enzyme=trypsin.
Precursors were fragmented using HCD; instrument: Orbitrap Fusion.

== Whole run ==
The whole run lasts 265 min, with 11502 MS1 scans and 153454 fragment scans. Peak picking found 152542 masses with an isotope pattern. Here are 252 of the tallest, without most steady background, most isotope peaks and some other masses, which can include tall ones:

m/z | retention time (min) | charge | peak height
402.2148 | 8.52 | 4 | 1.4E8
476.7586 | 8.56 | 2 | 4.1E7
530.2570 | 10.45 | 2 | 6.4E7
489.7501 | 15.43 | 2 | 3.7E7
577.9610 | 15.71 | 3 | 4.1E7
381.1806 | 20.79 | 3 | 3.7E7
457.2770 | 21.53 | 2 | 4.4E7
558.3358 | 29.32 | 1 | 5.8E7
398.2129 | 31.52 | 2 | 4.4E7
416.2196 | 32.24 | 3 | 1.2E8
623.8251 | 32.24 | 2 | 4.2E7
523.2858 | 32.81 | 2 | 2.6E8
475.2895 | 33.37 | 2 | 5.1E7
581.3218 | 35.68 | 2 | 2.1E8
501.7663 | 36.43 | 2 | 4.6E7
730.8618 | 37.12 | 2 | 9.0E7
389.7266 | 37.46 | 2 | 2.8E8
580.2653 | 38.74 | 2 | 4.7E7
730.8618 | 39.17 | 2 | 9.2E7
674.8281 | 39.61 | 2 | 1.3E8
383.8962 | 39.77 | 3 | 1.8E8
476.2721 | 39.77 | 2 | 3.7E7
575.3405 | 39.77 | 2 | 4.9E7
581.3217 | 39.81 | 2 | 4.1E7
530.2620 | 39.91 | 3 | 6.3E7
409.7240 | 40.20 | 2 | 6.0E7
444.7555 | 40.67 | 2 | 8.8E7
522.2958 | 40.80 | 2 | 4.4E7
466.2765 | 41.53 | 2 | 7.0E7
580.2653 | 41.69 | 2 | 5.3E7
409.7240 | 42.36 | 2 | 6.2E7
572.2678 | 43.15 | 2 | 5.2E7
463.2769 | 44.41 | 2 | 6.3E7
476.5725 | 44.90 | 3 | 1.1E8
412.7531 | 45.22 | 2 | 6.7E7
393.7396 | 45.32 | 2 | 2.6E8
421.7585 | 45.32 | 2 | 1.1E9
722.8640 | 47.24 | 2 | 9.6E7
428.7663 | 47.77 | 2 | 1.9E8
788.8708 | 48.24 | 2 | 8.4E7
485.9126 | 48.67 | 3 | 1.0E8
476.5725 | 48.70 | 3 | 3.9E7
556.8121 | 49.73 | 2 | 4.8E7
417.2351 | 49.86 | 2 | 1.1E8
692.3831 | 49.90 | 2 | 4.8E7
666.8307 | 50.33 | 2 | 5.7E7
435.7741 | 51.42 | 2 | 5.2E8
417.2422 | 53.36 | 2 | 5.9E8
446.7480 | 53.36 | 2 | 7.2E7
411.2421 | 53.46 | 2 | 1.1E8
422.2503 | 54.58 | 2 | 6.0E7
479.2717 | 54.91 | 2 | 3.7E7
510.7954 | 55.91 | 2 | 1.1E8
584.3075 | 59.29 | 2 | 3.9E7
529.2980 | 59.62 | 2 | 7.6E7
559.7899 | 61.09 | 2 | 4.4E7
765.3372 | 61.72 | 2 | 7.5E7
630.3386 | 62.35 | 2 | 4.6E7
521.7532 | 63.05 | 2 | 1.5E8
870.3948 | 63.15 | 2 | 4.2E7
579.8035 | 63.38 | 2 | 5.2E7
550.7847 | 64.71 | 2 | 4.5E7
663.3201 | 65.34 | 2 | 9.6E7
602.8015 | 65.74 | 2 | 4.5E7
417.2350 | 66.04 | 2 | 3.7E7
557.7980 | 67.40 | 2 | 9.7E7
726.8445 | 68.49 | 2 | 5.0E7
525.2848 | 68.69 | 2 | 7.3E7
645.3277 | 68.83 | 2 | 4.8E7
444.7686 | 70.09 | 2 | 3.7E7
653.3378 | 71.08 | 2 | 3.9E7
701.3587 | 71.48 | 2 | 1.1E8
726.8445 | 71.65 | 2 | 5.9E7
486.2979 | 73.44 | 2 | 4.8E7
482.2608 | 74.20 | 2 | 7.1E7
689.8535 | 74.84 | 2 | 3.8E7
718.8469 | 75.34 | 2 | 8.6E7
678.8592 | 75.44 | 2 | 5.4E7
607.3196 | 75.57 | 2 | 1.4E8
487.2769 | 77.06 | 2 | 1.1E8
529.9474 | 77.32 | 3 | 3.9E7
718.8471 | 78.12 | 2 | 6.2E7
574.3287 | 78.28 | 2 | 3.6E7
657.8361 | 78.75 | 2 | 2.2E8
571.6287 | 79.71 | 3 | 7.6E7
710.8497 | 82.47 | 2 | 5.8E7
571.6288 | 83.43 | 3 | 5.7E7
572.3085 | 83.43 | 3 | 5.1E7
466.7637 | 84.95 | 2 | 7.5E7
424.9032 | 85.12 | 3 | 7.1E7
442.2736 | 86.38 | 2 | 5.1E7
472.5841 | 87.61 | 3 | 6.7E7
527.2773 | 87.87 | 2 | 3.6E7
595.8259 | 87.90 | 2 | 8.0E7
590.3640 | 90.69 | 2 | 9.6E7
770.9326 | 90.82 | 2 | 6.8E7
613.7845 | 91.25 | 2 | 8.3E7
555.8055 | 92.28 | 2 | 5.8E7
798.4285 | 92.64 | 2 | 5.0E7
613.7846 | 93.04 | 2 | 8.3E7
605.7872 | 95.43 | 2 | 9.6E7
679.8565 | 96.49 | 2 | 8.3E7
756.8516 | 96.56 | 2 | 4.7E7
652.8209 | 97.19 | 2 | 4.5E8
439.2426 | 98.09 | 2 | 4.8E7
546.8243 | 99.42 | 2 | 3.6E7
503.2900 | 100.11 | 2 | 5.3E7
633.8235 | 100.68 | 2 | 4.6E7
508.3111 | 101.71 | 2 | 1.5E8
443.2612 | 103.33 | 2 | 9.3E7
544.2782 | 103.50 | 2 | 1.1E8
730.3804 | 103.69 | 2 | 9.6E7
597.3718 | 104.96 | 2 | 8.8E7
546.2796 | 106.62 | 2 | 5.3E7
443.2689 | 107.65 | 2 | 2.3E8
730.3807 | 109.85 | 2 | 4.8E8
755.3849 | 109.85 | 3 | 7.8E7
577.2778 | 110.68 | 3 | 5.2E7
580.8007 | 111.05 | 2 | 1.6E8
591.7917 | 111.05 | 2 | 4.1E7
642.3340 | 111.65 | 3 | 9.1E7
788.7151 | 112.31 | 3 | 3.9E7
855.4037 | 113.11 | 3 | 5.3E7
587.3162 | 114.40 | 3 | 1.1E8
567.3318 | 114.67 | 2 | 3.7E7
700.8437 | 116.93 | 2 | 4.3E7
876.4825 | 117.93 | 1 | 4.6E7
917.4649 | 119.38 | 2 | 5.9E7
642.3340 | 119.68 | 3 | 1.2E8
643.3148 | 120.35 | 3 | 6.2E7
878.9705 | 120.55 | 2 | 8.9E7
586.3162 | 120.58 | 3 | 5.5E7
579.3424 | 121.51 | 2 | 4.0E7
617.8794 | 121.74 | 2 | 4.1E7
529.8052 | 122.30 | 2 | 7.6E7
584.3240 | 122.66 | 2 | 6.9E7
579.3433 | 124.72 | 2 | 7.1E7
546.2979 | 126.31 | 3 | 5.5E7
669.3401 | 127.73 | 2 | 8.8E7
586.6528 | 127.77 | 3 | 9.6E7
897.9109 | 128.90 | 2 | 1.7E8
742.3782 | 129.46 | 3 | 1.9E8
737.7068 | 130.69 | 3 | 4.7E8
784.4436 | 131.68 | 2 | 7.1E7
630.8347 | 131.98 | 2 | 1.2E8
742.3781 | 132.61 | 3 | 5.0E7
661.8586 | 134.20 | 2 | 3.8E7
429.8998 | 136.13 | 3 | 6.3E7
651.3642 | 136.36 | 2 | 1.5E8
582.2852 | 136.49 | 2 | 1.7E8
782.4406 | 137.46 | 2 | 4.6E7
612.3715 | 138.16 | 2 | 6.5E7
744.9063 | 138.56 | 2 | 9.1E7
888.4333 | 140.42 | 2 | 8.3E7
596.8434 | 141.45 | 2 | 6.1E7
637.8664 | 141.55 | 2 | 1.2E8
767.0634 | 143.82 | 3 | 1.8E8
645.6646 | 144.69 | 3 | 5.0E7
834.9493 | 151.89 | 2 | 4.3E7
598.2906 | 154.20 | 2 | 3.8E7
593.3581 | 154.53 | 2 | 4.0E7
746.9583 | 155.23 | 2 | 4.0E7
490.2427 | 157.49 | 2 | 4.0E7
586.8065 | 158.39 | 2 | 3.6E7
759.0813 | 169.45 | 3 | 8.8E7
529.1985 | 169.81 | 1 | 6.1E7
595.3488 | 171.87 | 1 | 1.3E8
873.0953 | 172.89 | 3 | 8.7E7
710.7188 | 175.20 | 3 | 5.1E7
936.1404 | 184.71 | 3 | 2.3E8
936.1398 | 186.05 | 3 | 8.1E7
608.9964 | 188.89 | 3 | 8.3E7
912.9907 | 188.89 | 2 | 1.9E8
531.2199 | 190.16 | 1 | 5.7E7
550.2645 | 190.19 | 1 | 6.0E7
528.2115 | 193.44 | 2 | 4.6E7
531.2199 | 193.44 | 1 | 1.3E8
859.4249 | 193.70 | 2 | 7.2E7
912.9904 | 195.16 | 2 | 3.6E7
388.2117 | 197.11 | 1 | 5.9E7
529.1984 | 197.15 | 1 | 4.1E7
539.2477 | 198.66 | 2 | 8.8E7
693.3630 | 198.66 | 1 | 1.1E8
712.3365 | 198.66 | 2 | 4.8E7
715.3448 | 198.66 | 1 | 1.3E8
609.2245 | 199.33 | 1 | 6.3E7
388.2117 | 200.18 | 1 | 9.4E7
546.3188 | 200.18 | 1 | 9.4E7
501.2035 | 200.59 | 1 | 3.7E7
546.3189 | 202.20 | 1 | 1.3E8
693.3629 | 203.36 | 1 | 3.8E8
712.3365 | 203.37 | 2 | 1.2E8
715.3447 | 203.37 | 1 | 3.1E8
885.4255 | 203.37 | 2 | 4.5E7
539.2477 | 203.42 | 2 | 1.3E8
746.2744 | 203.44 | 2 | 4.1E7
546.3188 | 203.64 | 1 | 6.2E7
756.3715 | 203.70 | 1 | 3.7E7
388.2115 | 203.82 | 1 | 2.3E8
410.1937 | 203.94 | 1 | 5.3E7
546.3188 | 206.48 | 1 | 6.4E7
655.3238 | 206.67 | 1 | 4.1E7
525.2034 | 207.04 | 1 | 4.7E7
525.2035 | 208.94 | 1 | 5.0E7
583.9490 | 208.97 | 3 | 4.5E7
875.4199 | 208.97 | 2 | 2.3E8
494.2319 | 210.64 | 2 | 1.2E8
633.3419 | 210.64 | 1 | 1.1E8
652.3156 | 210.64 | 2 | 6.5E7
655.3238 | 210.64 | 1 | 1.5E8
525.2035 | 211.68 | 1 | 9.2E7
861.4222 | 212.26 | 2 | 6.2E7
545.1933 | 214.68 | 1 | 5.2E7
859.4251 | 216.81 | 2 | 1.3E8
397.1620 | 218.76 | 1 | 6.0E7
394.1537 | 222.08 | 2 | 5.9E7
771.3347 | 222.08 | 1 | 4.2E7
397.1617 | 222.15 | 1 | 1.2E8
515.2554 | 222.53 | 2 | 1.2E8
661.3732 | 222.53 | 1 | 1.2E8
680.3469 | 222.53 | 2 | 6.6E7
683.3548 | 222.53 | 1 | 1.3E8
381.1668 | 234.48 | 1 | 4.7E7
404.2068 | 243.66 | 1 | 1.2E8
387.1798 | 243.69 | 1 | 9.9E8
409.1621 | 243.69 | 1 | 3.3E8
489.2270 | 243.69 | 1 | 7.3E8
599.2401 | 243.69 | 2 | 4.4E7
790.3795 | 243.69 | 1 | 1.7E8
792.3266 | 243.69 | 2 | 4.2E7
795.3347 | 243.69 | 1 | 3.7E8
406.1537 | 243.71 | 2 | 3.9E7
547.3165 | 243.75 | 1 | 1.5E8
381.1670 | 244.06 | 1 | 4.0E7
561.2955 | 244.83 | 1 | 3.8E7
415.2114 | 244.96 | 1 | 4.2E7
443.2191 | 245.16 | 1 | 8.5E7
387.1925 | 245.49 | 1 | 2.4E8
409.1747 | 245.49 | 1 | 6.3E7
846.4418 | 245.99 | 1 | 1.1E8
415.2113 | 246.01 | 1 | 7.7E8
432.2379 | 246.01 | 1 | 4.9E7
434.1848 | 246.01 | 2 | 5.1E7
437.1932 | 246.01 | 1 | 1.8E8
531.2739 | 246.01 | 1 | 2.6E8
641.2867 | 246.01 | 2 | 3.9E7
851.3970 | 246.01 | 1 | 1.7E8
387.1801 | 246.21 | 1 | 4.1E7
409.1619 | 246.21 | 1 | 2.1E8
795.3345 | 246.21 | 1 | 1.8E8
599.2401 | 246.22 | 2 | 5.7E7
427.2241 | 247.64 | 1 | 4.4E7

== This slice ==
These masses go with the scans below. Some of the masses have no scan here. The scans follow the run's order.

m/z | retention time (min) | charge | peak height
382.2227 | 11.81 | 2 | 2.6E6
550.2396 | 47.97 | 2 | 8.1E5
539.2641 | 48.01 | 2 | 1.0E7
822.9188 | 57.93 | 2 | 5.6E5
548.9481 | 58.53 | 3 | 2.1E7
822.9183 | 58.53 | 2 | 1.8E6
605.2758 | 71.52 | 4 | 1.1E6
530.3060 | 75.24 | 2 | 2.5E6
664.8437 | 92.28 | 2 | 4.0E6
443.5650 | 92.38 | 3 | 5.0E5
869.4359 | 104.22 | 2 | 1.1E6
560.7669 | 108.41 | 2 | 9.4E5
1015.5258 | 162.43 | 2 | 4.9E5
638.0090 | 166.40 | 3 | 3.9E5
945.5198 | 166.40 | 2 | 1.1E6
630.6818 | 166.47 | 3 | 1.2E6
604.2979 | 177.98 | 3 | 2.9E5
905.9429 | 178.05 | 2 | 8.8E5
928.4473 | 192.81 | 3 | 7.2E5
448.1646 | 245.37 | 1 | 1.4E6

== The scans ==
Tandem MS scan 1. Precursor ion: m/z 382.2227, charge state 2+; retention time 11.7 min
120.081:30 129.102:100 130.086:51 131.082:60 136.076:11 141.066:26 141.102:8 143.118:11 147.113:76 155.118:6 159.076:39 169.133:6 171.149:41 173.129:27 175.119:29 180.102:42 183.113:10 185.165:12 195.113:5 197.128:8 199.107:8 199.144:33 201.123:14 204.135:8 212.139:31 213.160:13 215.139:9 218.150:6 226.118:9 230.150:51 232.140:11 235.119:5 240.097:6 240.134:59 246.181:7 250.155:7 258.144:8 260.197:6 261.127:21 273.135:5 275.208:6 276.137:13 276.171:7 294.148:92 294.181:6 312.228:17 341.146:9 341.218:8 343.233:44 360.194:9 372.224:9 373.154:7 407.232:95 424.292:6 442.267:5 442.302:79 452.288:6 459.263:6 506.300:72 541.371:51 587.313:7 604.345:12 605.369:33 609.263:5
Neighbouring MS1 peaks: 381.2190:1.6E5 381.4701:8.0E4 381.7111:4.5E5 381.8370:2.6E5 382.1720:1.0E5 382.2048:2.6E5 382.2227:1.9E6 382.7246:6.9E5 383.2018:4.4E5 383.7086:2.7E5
Peptide matches:
  GTVVLM(+15.99)K (99%)
Peaks accounted for:
  129.102 y_1-H2O
  130.086 y_1-NH3
  131.082 a_2
  141.066 b_2-H2O
  147.113 y_1
  159.076 b_2
  171.149 int(VV-CO)
  173.129 int(TV-CO)
  183.113 int(TV-H2O)
  185.165 int(VL-CO)
  199.144 int(VV)
  201.123 int(TV)
  213.160 int(VL)
  230.150 a_3
  240.134 b_3-H2O
  258.144 b_3
  261.127 int(LM(+15.99))
  276.137 y_2-H2O
  294.148 y_2
  312.228 int(VVL)
  343.233 y_3-CH4SO
  360.194 int(VLM(+15.99))
  407.232 y_3
  442.302 y_4-CH4SO
  452.288 b_5-H2O
  459.263 int(VVLM(+15.99))
  506.300 y_4
  541.371 y_5-CH4SO
  605.369 y_5

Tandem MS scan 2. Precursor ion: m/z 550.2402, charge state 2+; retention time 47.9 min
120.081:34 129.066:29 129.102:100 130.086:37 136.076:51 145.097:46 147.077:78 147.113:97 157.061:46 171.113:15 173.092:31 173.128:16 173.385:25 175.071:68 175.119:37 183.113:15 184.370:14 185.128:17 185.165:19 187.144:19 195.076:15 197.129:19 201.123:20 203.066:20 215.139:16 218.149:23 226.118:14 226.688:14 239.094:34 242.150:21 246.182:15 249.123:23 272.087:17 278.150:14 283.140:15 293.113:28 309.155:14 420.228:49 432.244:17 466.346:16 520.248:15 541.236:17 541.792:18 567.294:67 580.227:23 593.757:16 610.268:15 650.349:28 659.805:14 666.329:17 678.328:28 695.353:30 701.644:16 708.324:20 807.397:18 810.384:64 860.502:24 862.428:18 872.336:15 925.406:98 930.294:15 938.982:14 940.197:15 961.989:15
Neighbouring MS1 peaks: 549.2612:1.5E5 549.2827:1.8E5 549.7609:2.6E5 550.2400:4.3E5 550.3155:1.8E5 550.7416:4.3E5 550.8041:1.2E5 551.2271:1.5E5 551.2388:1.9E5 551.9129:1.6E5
Peptide matches:
  SSDDQFC(+57.02)LK (99%)
Peaks accounted for:
  120.081 immonium F
  129.102 y_1-H2O
  130.086 y_1-NH3
  147.077 a_2
  147.113 y_1
  157.061 b_2-H2O
  175.071 b_2
  203.066 int(SD)
  272.087 b_3-H2O
  420.228 y_3
  541.236 prec-H2O++
  567.294 y_4
  678.328 y_5-NH3
  695.353 y_5
  810.384 y_6
  925.406 y_7

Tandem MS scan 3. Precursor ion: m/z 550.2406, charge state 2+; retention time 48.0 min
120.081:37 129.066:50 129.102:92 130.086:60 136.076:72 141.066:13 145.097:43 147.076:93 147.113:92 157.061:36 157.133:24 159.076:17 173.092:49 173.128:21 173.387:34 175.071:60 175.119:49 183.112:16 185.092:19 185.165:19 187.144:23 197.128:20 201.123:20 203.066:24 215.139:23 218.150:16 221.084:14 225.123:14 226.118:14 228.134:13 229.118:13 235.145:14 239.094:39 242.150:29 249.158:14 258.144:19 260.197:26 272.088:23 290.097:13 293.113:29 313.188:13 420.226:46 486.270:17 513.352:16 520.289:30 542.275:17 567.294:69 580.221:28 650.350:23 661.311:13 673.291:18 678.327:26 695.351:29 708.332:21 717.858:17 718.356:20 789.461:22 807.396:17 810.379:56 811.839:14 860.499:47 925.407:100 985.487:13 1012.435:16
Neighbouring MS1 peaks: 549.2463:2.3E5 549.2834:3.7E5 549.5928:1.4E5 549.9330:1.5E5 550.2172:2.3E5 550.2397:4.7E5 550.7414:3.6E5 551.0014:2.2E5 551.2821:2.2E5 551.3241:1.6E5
Same precursor as scan 2 and at about the same time. Recurring here: scan 2's b_2, y_1, y_3, y_4, y_5, y_6 and y_7.
Peptide matches:
  SSDDQFC(+57.02)LK (99%)
Peaks accounted for:
  120.081 immonium F
  129.102 y_1-H2O
  130.086 y_1-NH3
  147.076 a_2
  147.113 y_1
  157.061 b_2-H2O
  175.071 b_2
  260.197 y_2
  272.088 b_3-H2O
  290.097 b_3
  420.226 y_3
  567.294 y_4
  678.327 y_5-NH3
  695.351 y_5
  810.379 y_6
  925.407 y_7
  1012.435 y_8

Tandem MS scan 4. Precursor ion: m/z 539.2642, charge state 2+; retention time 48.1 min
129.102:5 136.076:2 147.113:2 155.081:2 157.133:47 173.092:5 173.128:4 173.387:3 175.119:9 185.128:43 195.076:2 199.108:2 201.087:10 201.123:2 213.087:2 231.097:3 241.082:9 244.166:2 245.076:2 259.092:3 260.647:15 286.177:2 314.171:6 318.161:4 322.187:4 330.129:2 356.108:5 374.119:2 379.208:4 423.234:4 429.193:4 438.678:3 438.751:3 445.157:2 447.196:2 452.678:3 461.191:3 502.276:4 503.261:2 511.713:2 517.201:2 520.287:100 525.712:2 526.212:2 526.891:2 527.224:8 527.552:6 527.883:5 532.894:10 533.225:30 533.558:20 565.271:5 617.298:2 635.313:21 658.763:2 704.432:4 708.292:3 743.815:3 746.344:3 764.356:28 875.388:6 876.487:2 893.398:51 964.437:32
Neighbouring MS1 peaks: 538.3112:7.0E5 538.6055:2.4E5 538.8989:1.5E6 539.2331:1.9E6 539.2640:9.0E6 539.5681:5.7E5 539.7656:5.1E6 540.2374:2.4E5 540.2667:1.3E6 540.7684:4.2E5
Peptide matches:
  LAEEDPTFR (99%)
Peaks accounted for:
  157.133 a_2
  173.092 int(AE-CO)
  175.119 y_1
  185.128 b_2
  199.108 int(PT)
  201.087 int(AE)
  213.087 int(DP)
  231.097 int(EE-CO)
  241.082 int(EE-H2O)
  245.076 int(ED)
  259.092 int(EE)
  260.647 y_4++
  286.177 a_3
  314.171 b_3
  318.161 y_5++
  322.187 y_2
  330.129 int(AEE)
  356.108 int(EED-H2O)
  374.119 int(EED)
  423.234 y_3
  445.157 int(AEED)
  502.276 y_4-H2O
  503.261 y_4-NH3
  520.287 y_4
  617.298 y_5-H2O
  635.313 y_5
  746.344 y_6-H2O
  764.356 y_6
  875.388 y_7-H2O
  893.398 y_7
  964.437 y_8

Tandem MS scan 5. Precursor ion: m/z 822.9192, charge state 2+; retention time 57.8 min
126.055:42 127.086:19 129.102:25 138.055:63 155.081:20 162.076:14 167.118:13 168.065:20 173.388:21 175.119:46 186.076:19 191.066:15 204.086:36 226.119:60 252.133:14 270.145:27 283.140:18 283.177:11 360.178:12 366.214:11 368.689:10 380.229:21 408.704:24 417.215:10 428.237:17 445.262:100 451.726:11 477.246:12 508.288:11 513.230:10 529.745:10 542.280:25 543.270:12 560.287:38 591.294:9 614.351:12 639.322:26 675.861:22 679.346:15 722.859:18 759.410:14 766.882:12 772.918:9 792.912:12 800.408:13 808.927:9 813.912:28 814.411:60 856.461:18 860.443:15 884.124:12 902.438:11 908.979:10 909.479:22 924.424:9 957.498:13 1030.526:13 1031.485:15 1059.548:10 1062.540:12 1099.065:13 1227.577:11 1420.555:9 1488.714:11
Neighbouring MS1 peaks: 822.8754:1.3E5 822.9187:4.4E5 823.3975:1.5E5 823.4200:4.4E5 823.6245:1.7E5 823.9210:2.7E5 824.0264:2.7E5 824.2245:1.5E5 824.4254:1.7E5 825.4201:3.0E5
Peptide matches:
  LSSINVENVES(+27.99)NRR (90%)
Peaks accounted for:
  175.119 y_1
  270.145 b_3-H2O
  428.237 y_3-NH3
  445.262 y_3
  451.726 y_7++
  542.280 y_4-H2O
  543.270 y_4-NH3
  560.287 y_4
  614.351 b_6
  679.346 y_11++
  722.859 y_12++
  813.912 prec-H2O++
  814.411 prec-NH3++
  902.438 y_7
  1031.485 y_8
  1227.577 y_10-NH3

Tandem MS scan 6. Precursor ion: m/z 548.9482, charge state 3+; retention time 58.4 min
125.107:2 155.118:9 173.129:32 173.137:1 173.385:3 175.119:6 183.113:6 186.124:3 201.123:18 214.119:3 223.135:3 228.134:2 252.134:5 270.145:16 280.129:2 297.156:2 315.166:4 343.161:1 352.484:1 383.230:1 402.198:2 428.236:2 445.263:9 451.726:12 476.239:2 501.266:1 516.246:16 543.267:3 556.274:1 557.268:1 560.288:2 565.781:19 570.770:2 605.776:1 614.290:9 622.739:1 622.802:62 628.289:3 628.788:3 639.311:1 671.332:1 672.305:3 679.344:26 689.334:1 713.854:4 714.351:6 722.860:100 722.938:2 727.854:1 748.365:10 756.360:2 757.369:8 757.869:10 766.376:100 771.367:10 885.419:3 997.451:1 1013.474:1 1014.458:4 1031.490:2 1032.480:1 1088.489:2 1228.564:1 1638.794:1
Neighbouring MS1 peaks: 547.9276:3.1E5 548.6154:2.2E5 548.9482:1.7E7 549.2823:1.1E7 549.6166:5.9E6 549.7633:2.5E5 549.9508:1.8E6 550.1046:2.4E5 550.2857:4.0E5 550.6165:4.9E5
The same neutral mass as scan 5, in a different charge state. Recurring here: that scan's y_1, y_3, y_4, y_7++, y_8, y_11++ and y_12++.
Peptide matches:
  LSSINVENVES(+27.99)NRR (90%)
Peaks accounted for:
  173.129 a_2
  175.119 y_1
  183.113 b_2-H2O
  186.124 int(NV-CO)
  201.123 b_2
  214.119 int(NV)
  223.135 y_3++
  228.134 int(IN)
  270.145 b_3-H2O
  297.156 int(SIN-H2O)
  315.166 int(SIN)
  343.161 int(NVE)
  383.230 b_4-H2O
  402.198 int(SSIN)
  428.236 y_3-NH3
  445.263 y_3
  451.726 y_7++
  516.246 y_8++
  543.267 prec-NH3+++
  557.268 y_9-NH3++
  560.288 y_4
  565.781 y_9++
  614.290 y_10-NH3++
  622.802 y_10++
  672.305 y_5-NH3
  679.344 y_11++
  689.334 y_5
  713.854 y_12-H2O++
  714.351 y_12-NH3++
  722.860 y_12++
  757.369 y_13-H2O++
  757.869 y_13-NH3++
  766.376 y_13++
  771.367 y_6-NH3
  885.419 y_7-NH3
  1013.474 y_8-H2O
  1014.458 y_8-NH3
  1031.490 y_8

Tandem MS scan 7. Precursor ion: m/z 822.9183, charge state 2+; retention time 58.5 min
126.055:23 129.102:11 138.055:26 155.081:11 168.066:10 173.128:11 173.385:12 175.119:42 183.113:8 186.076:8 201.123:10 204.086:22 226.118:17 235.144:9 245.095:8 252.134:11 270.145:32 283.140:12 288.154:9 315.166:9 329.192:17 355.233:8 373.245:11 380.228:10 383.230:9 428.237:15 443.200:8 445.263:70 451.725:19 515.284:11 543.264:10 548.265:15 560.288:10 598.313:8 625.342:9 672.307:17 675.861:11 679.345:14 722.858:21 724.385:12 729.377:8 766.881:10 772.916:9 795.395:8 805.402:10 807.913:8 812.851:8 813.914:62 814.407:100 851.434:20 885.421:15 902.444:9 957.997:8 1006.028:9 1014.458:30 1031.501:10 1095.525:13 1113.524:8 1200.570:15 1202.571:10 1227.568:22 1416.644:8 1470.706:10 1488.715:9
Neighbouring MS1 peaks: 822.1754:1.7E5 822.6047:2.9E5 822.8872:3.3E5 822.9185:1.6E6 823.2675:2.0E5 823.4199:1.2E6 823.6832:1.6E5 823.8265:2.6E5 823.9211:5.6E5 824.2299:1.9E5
Same neutral mass as scan 6, at another charge and at about the same time. Recurring here: that scan's b_2, y_1, y_3, y_4, y_7++, y_11++ and y_12++.
Peptide matches:
  LSSINVENVES(+27.99)NRR (90%)
Peaks accounted for:
  173.128 a_2
  175.119 y_1
  183.113 b_2-H2O
  201.123 b_2
  270.145 b_3-H2O
  288.154 b_3
  315.166 int(SIN)
  383.230 b_4-H2O
  428.237 y_3-NH3
  445.263 y_3
  451.725 y_7++
  515.284 b_5
  543.264 y_4-NH3
  560.288 y_4
  672.307 y_5-NH3
  679.345 y_11++
  722.858 y_12++
  813.914 prec-H2O++
  814.407 prec-NH3++
  885.421 y_7-NH3
  902.444 y_7
  1014.458 y_8-NH3
  1113.524 y_9-NH3
  1200.570 b_11
  1227.568 y_10-NH3
  1470.706 b_13

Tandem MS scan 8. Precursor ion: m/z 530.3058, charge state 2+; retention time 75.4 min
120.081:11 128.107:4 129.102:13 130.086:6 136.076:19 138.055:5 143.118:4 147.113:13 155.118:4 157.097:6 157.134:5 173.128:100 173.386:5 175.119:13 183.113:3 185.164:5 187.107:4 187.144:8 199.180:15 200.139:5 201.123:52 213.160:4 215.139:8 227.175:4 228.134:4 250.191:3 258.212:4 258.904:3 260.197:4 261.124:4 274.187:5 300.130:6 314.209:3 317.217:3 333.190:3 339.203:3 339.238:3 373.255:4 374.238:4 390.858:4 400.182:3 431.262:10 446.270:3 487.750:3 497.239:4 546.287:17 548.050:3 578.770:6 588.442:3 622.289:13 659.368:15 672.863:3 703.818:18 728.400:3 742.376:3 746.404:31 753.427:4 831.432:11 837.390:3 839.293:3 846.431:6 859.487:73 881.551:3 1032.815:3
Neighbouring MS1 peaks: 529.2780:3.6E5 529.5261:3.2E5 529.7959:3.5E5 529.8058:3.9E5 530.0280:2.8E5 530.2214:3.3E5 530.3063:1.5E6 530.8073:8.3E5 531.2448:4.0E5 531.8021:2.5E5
Peptide matches:
  TVLSIDGGGIK (99%)
Peaks accounted for:
  129.102 y_1-H2O
  130.086 y_1-NH3
  147.113 y_1
  173.128 a_2
  183.113 b_2-H2O
  185.164 int(VL-CO)
  201.123 b_2
  213.160 int(VL)
  228.134 int(GGI)
  260.197 y_2
  314.209 b_3
  317.217 y_3
  374.238 y_4
  431.262 y_5
  546.287 y_6
  659.368 y_7
  728.400 y_8-H2O
  746.404 y_8
  859.487 y_9

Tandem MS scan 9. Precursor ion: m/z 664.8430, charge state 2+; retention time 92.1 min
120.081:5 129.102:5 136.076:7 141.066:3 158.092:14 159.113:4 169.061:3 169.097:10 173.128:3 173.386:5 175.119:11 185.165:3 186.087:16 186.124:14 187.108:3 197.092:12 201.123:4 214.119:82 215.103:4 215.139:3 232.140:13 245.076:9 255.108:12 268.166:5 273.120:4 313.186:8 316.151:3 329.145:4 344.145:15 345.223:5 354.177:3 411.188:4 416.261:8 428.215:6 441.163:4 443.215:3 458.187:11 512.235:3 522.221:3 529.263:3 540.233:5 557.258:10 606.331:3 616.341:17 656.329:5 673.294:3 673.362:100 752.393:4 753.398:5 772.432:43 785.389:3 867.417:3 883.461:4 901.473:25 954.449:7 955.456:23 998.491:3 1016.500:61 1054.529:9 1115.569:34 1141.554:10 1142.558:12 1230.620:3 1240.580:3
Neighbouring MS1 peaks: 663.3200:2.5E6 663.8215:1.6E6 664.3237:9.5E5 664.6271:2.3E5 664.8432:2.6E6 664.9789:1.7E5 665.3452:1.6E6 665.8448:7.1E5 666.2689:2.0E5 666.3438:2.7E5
Peptide matches:
  VNVDEVGGE(+14.02)ALGR (90%)
Peaks accounted for:
  158.092 y_1-NH3
  175.119 y_1
  186.124 a_2
  187.108 int(VD-CO)
  197.092 b_2-NH3
  214.119 b_2
  215.103 int(VD)
  232.140 y_2
  245.076 int(DE)
  313.186 b_3
  329.145 int(NVD)
  344.145 int(VDE)
  345.223 y_3
  411.188 b_4-NH3
  416.261 y_4
  428.215 b_4
  443.215 int(VDEV)
  458.187 int(NVDE)
  529.263 a_5
  540.233 b_5-NH3
  557.258 b_5
  616.341 y_6
  656.329 b_6
  673.362 y_7
  772.432 y_8
  883.461 y_9-H2O
  901.473 y_9
  998.491 y_10-H2O
  1016.500 y_10
  1115.569 y_11

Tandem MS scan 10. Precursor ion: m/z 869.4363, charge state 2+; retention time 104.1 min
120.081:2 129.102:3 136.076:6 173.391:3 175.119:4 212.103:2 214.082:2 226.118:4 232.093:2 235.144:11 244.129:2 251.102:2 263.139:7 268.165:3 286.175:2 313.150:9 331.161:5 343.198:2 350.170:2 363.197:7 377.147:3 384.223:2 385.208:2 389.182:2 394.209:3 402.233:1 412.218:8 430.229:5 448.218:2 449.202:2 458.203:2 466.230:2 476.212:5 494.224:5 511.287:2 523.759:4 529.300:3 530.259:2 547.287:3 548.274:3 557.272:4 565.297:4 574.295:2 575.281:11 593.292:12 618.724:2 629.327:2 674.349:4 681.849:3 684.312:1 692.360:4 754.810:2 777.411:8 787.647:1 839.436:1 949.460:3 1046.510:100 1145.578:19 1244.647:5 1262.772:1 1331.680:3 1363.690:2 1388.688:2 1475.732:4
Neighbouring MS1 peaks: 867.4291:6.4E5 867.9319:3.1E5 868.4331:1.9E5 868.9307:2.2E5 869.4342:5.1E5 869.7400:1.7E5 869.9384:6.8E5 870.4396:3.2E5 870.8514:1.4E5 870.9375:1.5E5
Peptide matches:
  VYSGSVVPGDSVLDSTR (99%)
Peaks accounted for:
  136.076 immonium Y
  175.119 y_1
  214.082 int(SGS-H2O)
  226.118 int(GSV-H2O)
  232.093 int(SGS)
  235.144 a_2
  244.129 int(GSV)
  251.102 int(YS)
  263.139 b_2
  268.165 int(SVV-H2O)
  286.175 int(SVV)
  331.161 int(SGSV)
  343.198 int(GSVV)
  350.170 b_3
  363.197 y_3
  389.182 b_4-H2O
  466.230 y_9-H2O++
  476.212 b_5-H2O
  494.224 b_5
  523.759 y_10++
  565.297 a_6
  575.281 b_6-H2O
  593.292 b_6
  674.349 b_7-H2O
  692.360 b_7
  777.411 y_7
  949.460 y_9
  1046.510 y_10
  1145.578 y_11
  1244.647 y_12
  1331.680 y_13
  1388.688 y_14
  1475.732 y_15

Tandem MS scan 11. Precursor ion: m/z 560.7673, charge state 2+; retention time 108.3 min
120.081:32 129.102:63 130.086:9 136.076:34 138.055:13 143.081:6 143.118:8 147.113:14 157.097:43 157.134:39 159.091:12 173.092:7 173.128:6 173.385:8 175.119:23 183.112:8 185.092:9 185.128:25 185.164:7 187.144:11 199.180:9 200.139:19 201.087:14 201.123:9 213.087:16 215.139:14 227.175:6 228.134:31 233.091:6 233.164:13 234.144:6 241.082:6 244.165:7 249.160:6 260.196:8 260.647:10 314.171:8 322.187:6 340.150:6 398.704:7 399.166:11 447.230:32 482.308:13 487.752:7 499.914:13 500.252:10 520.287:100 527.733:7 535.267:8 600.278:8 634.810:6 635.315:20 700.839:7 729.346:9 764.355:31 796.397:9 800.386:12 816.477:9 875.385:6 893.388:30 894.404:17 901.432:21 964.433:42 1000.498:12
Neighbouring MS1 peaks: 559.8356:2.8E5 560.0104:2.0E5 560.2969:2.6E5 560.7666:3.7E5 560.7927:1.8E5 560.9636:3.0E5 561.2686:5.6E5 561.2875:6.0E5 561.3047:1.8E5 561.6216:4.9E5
Relative to scan 4, this peptide measures about 43.01 Da heavier. Shared peaks include that scan's y_1, y_2, y_4, y_4++, y_5, y_6 and y_8. Shifted by that mass: that scan's b_2 to 228.134.
Peptide matches:
  (+43.01)-LAEEDPTFR (85%)
Peaks accounted for:
  120.081 immonium F
  129.102 a_1
  157.097 b_1
  173.092 int(AE-CO)
  175.119 y_1
  185.092 int(DP-CO)
  200.139 a_2
  201.087 int(AE)
  213.087 int(DP)
  228.134 b_2
  260.647 y_4++
  322.187 y_2
  520.287 y_4
  635.315 y_5
  764.355 y_6
  875.385 y_7-H2O
  964.433 y_8

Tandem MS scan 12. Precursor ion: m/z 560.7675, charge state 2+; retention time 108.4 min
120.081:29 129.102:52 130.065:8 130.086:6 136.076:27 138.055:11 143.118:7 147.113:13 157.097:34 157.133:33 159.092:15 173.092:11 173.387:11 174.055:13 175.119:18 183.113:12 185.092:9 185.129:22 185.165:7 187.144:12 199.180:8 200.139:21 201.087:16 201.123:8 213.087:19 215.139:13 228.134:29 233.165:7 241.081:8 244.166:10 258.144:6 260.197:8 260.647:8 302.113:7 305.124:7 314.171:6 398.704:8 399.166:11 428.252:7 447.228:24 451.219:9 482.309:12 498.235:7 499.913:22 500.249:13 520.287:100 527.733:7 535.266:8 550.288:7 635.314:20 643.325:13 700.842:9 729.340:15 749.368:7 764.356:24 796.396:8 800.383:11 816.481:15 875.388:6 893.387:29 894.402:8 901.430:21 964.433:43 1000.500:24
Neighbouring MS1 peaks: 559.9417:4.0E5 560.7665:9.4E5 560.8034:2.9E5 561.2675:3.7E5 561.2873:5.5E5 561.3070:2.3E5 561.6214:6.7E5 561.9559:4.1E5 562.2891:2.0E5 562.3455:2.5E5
The same precursor as scan 11 and at about the same time. Shared peaks include that scan's b_1, b_2, y_1, y_4, y_4++, y_5, y_6 and y_8.
Peptide matches:
  (+43.01)-LAEEDPTFR (85%)
Peaks accounted for:
  120.081 immonium F
  129.102 a_1
  157.097 b_1
  173.092 int(AE-CO)
  175.119 y_1
  185.092 int(DP-CO)
  200.139 a_2
  201.087 int(AE)
  213.087 int(DP)
  228.134 b_2
  260.647 y_4++
  520.287 y_4
  635.314 y_5
  764.356 y_6
  875.388 y_7-H2O
  964.433 y_8

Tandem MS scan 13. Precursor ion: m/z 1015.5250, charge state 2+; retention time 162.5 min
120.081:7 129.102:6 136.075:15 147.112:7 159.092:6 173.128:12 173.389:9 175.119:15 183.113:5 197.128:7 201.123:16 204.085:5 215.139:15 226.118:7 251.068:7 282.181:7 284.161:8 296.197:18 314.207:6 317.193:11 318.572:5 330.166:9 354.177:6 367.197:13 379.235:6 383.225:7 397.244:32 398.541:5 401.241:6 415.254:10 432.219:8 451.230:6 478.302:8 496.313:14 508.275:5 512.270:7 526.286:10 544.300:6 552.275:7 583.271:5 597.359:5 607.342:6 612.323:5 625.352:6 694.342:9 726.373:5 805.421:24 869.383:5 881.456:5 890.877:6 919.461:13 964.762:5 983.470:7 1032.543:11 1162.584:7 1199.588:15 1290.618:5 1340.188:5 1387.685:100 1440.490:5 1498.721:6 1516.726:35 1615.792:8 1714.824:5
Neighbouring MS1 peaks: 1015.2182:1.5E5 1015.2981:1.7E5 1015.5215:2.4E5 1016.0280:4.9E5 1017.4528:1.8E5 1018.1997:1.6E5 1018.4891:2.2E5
Peptide matches:
  LTVTVEPEELNPYLDAAR (99%)
Peaks accounted for:
  136.075 immonium Y
  173.128 int(TV-CO)
  175.119 y_1
  183.113 int(TV-H2O)
  197.128 b_2-H2O
  201.123 int(TV)
  215.139 b_2
  296.197 b_3-H2O
  314.207 b_3
  317.193 y_3
  330.166 int(TVE)
  397.244 b_4-H2O
  401.241 int(TVTV)
  415.254 b_4
  432.219 y_4
  496.313 b_5-H2O
  583.271 int(PEELN)
  625.352 b_6-H2O
  694.342 y_12++
  805.421 y_7
  919.461 y_8
  1032.543 y_9
  1387.685 y_12
  1498.721 y_13-H2O
  1516.726 y_13
  1615.792 y_14

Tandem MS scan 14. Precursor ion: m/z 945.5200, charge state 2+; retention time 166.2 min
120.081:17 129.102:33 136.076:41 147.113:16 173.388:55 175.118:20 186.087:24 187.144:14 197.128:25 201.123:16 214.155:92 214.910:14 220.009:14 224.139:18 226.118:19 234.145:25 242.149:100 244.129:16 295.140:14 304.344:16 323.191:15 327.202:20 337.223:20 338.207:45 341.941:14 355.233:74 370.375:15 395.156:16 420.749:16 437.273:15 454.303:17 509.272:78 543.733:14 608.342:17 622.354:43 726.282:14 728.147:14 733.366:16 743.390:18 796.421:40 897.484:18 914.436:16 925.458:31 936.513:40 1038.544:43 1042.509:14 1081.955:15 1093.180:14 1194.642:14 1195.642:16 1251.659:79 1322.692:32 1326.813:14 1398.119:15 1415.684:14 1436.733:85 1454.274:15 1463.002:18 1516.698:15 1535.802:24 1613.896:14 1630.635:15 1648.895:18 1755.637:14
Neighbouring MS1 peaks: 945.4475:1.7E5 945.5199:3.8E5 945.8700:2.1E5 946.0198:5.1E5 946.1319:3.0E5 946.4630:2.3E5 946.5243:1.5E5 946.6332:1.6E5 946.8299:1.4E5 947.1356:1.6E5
Peptide matches:
  QILVNAGGVLESTVFQSK (50%)
  QLLVNAGGVLESTVFQSK (50%)
Fragments explained for the leading candidate:
  120.081 immonium F
  129.102 y_1-H2O
  147.113 y_1
  186.087 int(NA)
  201.123 int(TV)
  214.155 a_2
  224.139 b_2-H2O
  234.145 y_2
  242.149 b_2
  327.202 int(LVN)
  337.223 b_3-H2O
  338.207 b_3-NH3
  355.233 b_3
  437.273 b_4-NH3
  454.303 b_4
  509.272 y_4
  608.342 y_5
  622.354 b_6-NH3
  796.421 y_7
  925.458 y_8
  936.513 prec-H2O++
  1038.544 y_9
  1194.642 y_11
  1195.642 y_11 isotope
  1251.659 y_12
  1322.692 y_13
  1436.733 y_14
  1535.802 y_15
  1648.895 y_16

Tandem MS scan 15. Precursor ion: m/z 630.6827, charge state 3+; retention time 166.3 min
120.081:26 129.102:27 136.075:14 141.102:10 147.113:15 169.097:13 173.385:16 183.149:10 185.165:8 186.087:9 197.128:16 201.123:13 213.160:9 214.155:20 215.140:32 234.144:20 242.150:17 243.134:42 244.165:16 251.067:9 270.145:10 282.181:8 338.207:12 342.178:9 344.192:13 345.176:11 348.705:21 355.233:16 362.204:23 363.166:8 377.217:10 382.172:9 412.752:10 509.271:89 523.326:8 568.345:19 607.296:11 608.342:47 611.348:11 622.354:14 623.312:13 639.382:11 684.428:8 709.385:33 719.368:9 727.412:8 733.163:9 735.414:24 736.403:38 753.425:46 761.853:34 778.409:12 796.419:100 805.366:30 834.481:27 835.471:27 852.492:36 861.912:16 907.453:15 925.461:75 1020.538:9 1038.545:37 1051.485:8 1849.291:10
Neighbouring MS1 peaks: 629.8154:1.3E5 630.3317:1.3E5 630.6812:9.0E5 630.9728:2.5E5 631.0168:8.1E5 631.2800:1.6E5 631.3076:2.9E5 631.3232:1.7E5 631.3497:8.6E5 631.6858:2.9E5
Peptide matches:
  QILVNAGGVLESTVFQSK (50%)
  QLLVNAGGVLESTVFQSK (50%)
Fragments explained for the leading candidate:
  120.081 immonium F
  129.102 y_1-H2O
  147.113 y_1
  185.165 int(LV-CO)
  186.087 int(NA)
  201.123 int(TV)
  213.160 int(LV)
  214.155 a_2
  215.140 int(LE-CO)
  234.144 y_2
  242.150 b_2
  243.134 int(LE)
  338.207 b_3-NH3
  342.178 int(VNAG)
  344.192 y_3-H2O
  345.176 y_3-NH3
  355.233 b_3
  362.204 y_3
  363.166 int(FQS)
  509.271 y_4
  568.345 b_5
  608.342 y_5
  622.354 b_6-NH3
  639.382 b_6
  709.385 y_6
  735.414 b_8-H2O
  736.403 b_8-NH3
  753.425 b_8
  778.409 y_7-H2O
  796.419 y_7
  834.481 b_9-H2O
  835.471 b_9-NH3
  852.492 b_9
  907.453 y_8-H2O
  925.461 y_8
  1020.538 y_9-H2O
  1038.545 y_9

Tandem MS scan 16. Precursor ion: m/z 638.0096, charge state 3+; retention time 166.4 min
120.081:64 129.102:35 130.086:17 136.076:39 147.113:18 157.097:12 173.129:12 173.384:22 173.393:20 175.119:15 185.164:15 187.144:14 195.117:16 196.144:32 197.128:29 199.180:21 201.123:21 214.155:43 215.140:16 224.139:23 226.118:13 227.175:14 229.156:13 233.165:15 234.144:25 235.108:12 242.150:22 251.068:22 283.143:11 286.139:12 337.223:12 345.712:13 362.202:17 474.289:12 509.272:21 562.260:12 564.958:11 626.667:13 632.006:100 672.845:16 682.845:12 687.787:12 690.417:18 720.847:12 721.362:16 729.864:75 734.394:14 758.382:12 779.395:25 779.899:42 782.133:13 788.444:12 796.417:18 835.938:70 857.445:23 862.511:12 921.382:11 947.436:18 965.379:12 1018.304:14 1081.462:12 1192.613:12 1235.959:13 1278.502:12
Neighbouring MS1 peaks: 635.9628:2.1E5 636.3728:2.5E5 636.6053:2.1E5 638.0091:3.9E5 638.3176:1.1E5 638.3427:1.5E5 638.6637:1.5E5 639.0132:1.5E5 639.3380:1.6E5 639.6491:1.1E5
Peptide matches:
  QILVNAGGVLESTVFQSK + a sodium ion in place of a proton (+21.982 Da) (site open) (45%)
  QLLVNAGGVLESTVFQSK with a sodium ion in place of a proton (+21.982 Da) (unlocalised) (45%)
Fragments explained for the leading candidate:
  120.081 immonium F
  129.102 y_1-H2O
  130.086 y_1-NH3
  147.113 y_1
  157.097 int(GV)
  173.129 int(TV-CO)
  199.180 int(IL-CO)
  201.123 int(TV)
  214.155 a_2
  224.139 b_2-H2O
  227.175 int(IL)
  234.144 y_2
  242.150 b_2
  337.223 b_3-H2O
  362.202 y_3
  509.272 y_4
  632.006 prec-H2O+++
  672.845 y_13++
  729.864 y_14++
  779.395 y_15++
  779.899 y_15++ isotope
  796.417 y_7
  835.938 y_16++
  947.436 y_8

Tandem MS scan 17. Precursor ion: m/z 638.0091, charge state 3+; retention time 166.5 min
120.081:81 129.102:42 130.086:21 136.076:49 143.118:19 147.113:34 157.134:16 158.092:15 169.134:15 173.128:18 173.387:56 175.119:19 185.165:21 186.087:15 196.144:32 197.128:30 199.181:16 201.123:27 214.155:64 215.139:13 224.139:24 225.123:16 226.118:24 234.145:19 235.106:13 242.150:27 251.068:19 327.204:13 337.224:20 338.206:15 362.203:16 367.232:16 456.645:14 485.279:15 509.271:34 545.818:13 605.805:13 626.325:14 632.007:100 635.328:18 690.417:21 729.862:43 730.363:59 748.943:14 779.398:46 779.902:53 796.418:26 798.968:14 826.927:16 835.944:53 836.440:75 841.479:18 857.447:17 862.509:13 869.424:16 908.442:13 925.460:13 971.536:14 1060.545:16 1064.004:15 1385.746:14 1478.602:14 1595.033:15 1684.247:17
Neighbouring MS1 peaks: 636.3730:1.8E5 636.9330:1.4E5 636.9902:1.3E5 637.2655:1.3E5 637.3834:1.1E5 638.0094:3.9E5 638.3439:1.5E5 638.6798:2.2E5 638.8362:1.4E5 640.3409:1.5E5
Peptide matches: no peptide assigned

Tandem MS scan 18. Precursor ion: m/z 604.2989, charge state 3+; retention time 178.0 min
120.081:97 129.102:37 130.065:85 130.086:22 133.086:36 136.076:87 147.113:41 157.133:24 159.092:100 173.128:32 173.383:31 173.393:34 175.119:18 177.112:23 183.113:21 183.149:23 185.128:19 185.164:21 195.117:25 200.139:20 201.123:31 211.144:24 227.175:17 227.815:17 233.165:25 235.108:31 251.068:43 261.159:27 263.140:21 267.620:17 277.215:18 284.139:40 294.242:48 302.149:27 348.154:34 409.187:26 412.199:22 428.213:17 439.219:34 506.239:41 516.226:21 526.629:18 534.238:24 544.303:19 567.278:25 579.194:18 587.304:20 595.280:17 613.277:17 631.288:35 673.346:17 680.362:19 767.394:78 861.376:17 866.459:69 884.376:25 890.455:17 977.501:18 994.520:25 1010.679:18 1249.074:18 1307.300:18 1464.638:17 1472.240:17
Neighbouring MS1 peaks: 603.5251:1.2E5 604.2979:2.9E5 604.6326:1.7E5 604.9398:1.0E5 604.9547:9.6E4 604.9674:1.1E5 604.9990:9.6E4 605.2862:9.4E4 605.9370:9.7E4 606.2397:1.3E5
Peptide matches:
  PYSWPWQVSLQYEK (99%)
Peaks accounted for:
  129.102 y_1-H2O
  130.086 y_1-NH3
  136.076 immonium Y
  147.113 y_1
  159.092 immonium W
  284.139 y_4++
  348.154 b_3
  412.199 int(PWQ)
  439.219 y_3
  506.239 a_4
  516.226 b_4-H2O
  534.238 b_4
  567.278 y_4
  613.277 b_5-H2O
  631.288 b_5
  680.362 y_5
  767.394 y_6
  866.459 y_7
  977.501 y_8-NH3
  994.520 y_8

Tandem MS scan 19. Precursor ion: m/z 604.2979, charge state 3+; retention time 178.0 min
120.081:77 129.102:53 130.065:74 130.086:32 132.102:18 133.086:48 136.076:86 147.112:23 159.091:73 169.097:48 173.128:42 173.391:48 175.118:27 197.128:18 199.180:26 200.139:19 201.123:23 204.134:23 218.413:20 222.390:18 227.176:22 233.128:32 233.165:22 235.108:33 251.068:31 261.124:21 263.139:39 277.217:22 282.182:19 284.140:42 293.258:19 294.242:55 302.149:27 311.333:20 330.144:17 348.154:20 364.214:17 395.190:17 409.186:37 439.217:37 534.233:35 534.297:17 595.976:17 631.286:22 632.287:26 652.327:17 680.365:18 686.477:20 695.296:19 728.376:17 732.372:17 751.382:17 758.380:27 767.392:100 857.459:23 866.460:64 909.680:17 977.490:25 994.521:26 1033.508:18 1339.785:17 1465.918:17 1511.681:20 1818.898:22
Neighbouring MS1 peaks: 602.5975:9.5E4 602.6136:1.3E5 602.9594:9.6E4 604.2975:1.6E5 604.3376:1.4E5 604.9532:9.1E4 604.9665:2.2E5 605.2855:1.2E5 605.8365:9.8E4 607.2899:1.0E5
The same precursor as scan 18 and at about the same time. The peaks in common include that scan's b_5, y_1, y_3, y_4++, y_5, y_6, y_7 and y_8.
Peptide matches:
  PYSWPWQVSLQYEK (99%)
Peaks accounted for:
  129.102 y_1-H2O
  130.086 y_1-NH3
  136.076 immonium Y
  147.112 y_1
  159.091 immonium W
  233.128 a_2
  261.124 b_2
  284.140 y_4++
  330.144 b_3-H2O
  348.154 b_3
  439.217 y_3
  534.233 b_4
  631.286 b_5
  680.365 y_5
  732.372 y_11++
  767.392 y_6
  866.460 y_7
  977.490 y_8-NH3
  994.521 y_8

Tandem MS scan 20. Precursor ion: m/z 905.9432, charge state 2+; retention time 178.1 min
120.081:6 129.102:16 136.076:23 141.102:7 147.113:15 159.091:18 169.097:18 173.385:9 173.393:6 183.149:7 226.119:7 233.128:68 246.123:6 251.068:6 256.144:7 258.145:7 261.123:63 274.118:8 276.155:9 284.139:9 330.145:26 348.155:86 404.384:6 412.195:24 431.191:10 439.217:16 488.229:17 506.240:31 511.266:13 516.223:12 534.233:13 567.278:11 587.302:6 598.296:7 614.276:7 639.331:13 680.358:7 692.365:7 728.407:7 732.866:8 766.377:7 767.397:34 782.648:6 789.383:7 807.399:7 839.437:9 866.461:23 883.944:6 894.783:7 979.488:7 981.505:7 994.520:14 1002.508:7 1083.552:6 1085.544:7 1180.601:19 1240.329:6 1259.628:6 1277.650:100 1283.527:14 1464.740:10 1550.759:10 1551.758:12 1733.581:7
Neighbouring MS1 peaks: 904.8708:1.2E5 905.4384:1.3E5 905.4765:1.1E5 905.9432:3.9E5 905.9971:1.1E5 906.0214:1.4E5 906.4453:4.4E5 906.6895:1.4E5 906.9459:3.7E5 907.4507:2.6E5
Same neutral mass as scan 19, at another charge and at about the same time. Shared peaks include scan 19's b_3, b_4, y_1, y_3, y_5, y_6, y_7 and y_8.
Peptide matches:
  PYSWPWQVSLQYEK (99%)
Peaks accounted for:
  129.102 y_1-H2O
  136.076 immonium Y
  147.113 y_1
  159.091 immonium W
  233.128 a_2
  246.123 int(SW-CO)
  256.144 int(WP-CO)
  258.145 y_2-H2O
  261.123 b_2
  274.118 int(SW)
  276.155 y_2
  284.139 int(WP)
  330.145 b_3-H2O
  348.155 b_3
  412.195 int(PWQ)
  439.217 y_3
  506.240 a_4
  511.266 int(PWQV)
  516.223 b_4-H2O
  534.233 b_4
  567.278 y_4
  598.296 int(PWQVS)
  639.331 y_10++
  680.358 y_5
  767.397 y_6
  866.461 y_7
  994.520 y_8
  1180.601 y_9
  1277.650 y_10
  1550.759 y_12
  1551.758 y_12 isotope

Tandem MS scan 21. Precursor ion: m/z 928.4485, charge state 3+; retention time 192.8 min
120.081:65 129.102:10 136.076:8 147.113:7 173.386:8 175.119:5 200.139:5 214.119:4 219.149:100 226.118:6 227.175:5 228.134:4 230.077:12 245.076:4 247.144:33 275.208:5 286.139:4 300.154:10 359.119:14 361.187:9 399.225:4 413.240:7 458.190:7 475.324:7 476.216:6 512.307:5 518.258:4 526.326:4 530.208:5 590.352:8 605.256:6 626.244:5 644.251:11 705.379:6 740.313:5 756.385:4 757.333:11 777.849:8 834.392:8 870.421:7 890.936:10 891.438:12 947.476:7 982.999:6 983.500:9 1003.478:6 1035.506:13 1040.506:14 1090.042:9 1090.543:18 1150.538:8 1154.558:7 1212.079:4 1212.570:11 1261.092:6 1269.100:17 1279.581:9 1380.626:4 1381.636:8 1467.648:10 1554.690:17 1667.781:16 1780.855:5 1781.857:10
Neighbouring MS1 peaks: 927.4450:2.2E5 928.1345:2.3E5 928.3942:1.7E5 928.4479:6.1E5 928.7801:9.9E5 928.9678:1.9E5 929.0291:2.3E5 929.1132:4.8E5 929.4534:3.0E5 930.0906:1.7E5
Peptide matches:
  FVNDEVDAIILSSTEDSGWDDSLKK (99%)
Peaks accounted for:
  120.081 immonium F
  129.102 y_1-H2O
  147.113 y_1
  214.119 int(VN)
  219.149 a_2
  227.175 int(II)
  230.077 int(ND)
  245.076 int(DE)
  247.144 b_2
  275.208 y_2
  286.139 int(VDA)
  300.154 int(DAI)
  359.119 int(NDE)
  361.187 b_3
  399.225 int(VDAI)
  413.240 int(DAII)
  458.190 int(VNDE)
  475.324 y_4
  476.216 b_4
  518.258 y_9++
  590.352 y_5
  605.256 b_5
  705.379 y_6
  777.849 y_14++
  834.392 y_15++
  890.936 y_16++
  891.438 y_16++ isotope
  947.476 y_17++
  982.999 y_18++
  983.500 y_18++ isotope
  1003.478 b_9
  1035.506 y_9
  1040.506 y_19++
  1090.042 y_20++
  1090.543 y_20++ isotope
  1150.538 y_10
  1154.558 y_21++
  1212.079 y_22++
  1212.570 y_22++ isotope
  1269.100 y_23++
  1279.581 y_11
  1380.626 y_12
  1467.648 y_13
  1554.690 y_14
  1667.781 y_15
  1780.855 y_16
  1781.857 y_16 isotope

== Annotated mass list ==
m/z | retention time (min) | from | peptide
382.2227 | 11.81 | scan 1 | GTVVLM(+15.99)K
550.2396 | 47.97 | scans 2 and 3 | SSDDQFC(+57.02)LK
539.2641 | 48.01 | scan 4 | LAEEDPTFR
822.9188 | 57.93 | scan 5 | LSSINVENVES(+27.99)NRR
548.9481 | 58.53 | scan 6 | LSSINVENVES(+27.99)NRR
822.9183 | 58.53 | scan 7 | LSSINVENVES(+27.99)NRR
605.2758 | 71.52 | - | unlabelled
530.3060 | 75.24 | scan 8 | TVLSIDGGGIK
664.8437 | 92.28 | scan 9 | VNVDEVGGE(+14.02)ALGR
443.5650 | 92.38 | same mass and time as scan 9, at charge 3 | VNVDEVGGE(+14.02)ALGR
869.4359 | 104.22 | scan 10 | VYSGSVVPGDSVLDSTR
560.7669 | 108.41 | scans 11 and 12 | (+43.01)-LAEEDPTFR
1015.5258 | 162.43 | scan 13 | LTVTVEPEELNPYLDAAR
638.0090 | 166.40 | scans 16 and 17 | QILVNAGGVLESTVFQSK plus a sodium ion in place of a proton (+21.982 Da), site not determined (I or L uncertain)
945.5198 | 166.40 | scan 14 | QILVNAGGVLESTVFQSK (I or L uncertain)
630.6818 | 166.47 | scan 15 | QILVNAGGVLESTVFQSK (I or L uncertain)
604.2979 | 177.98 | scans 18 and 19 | PYSWPWQVSLQYEK
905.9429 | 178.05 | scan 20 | PYSWPWQVSLQYEK
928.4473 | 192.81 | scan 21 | FVNDEVDAIILSSTEDSGWDDSLKK
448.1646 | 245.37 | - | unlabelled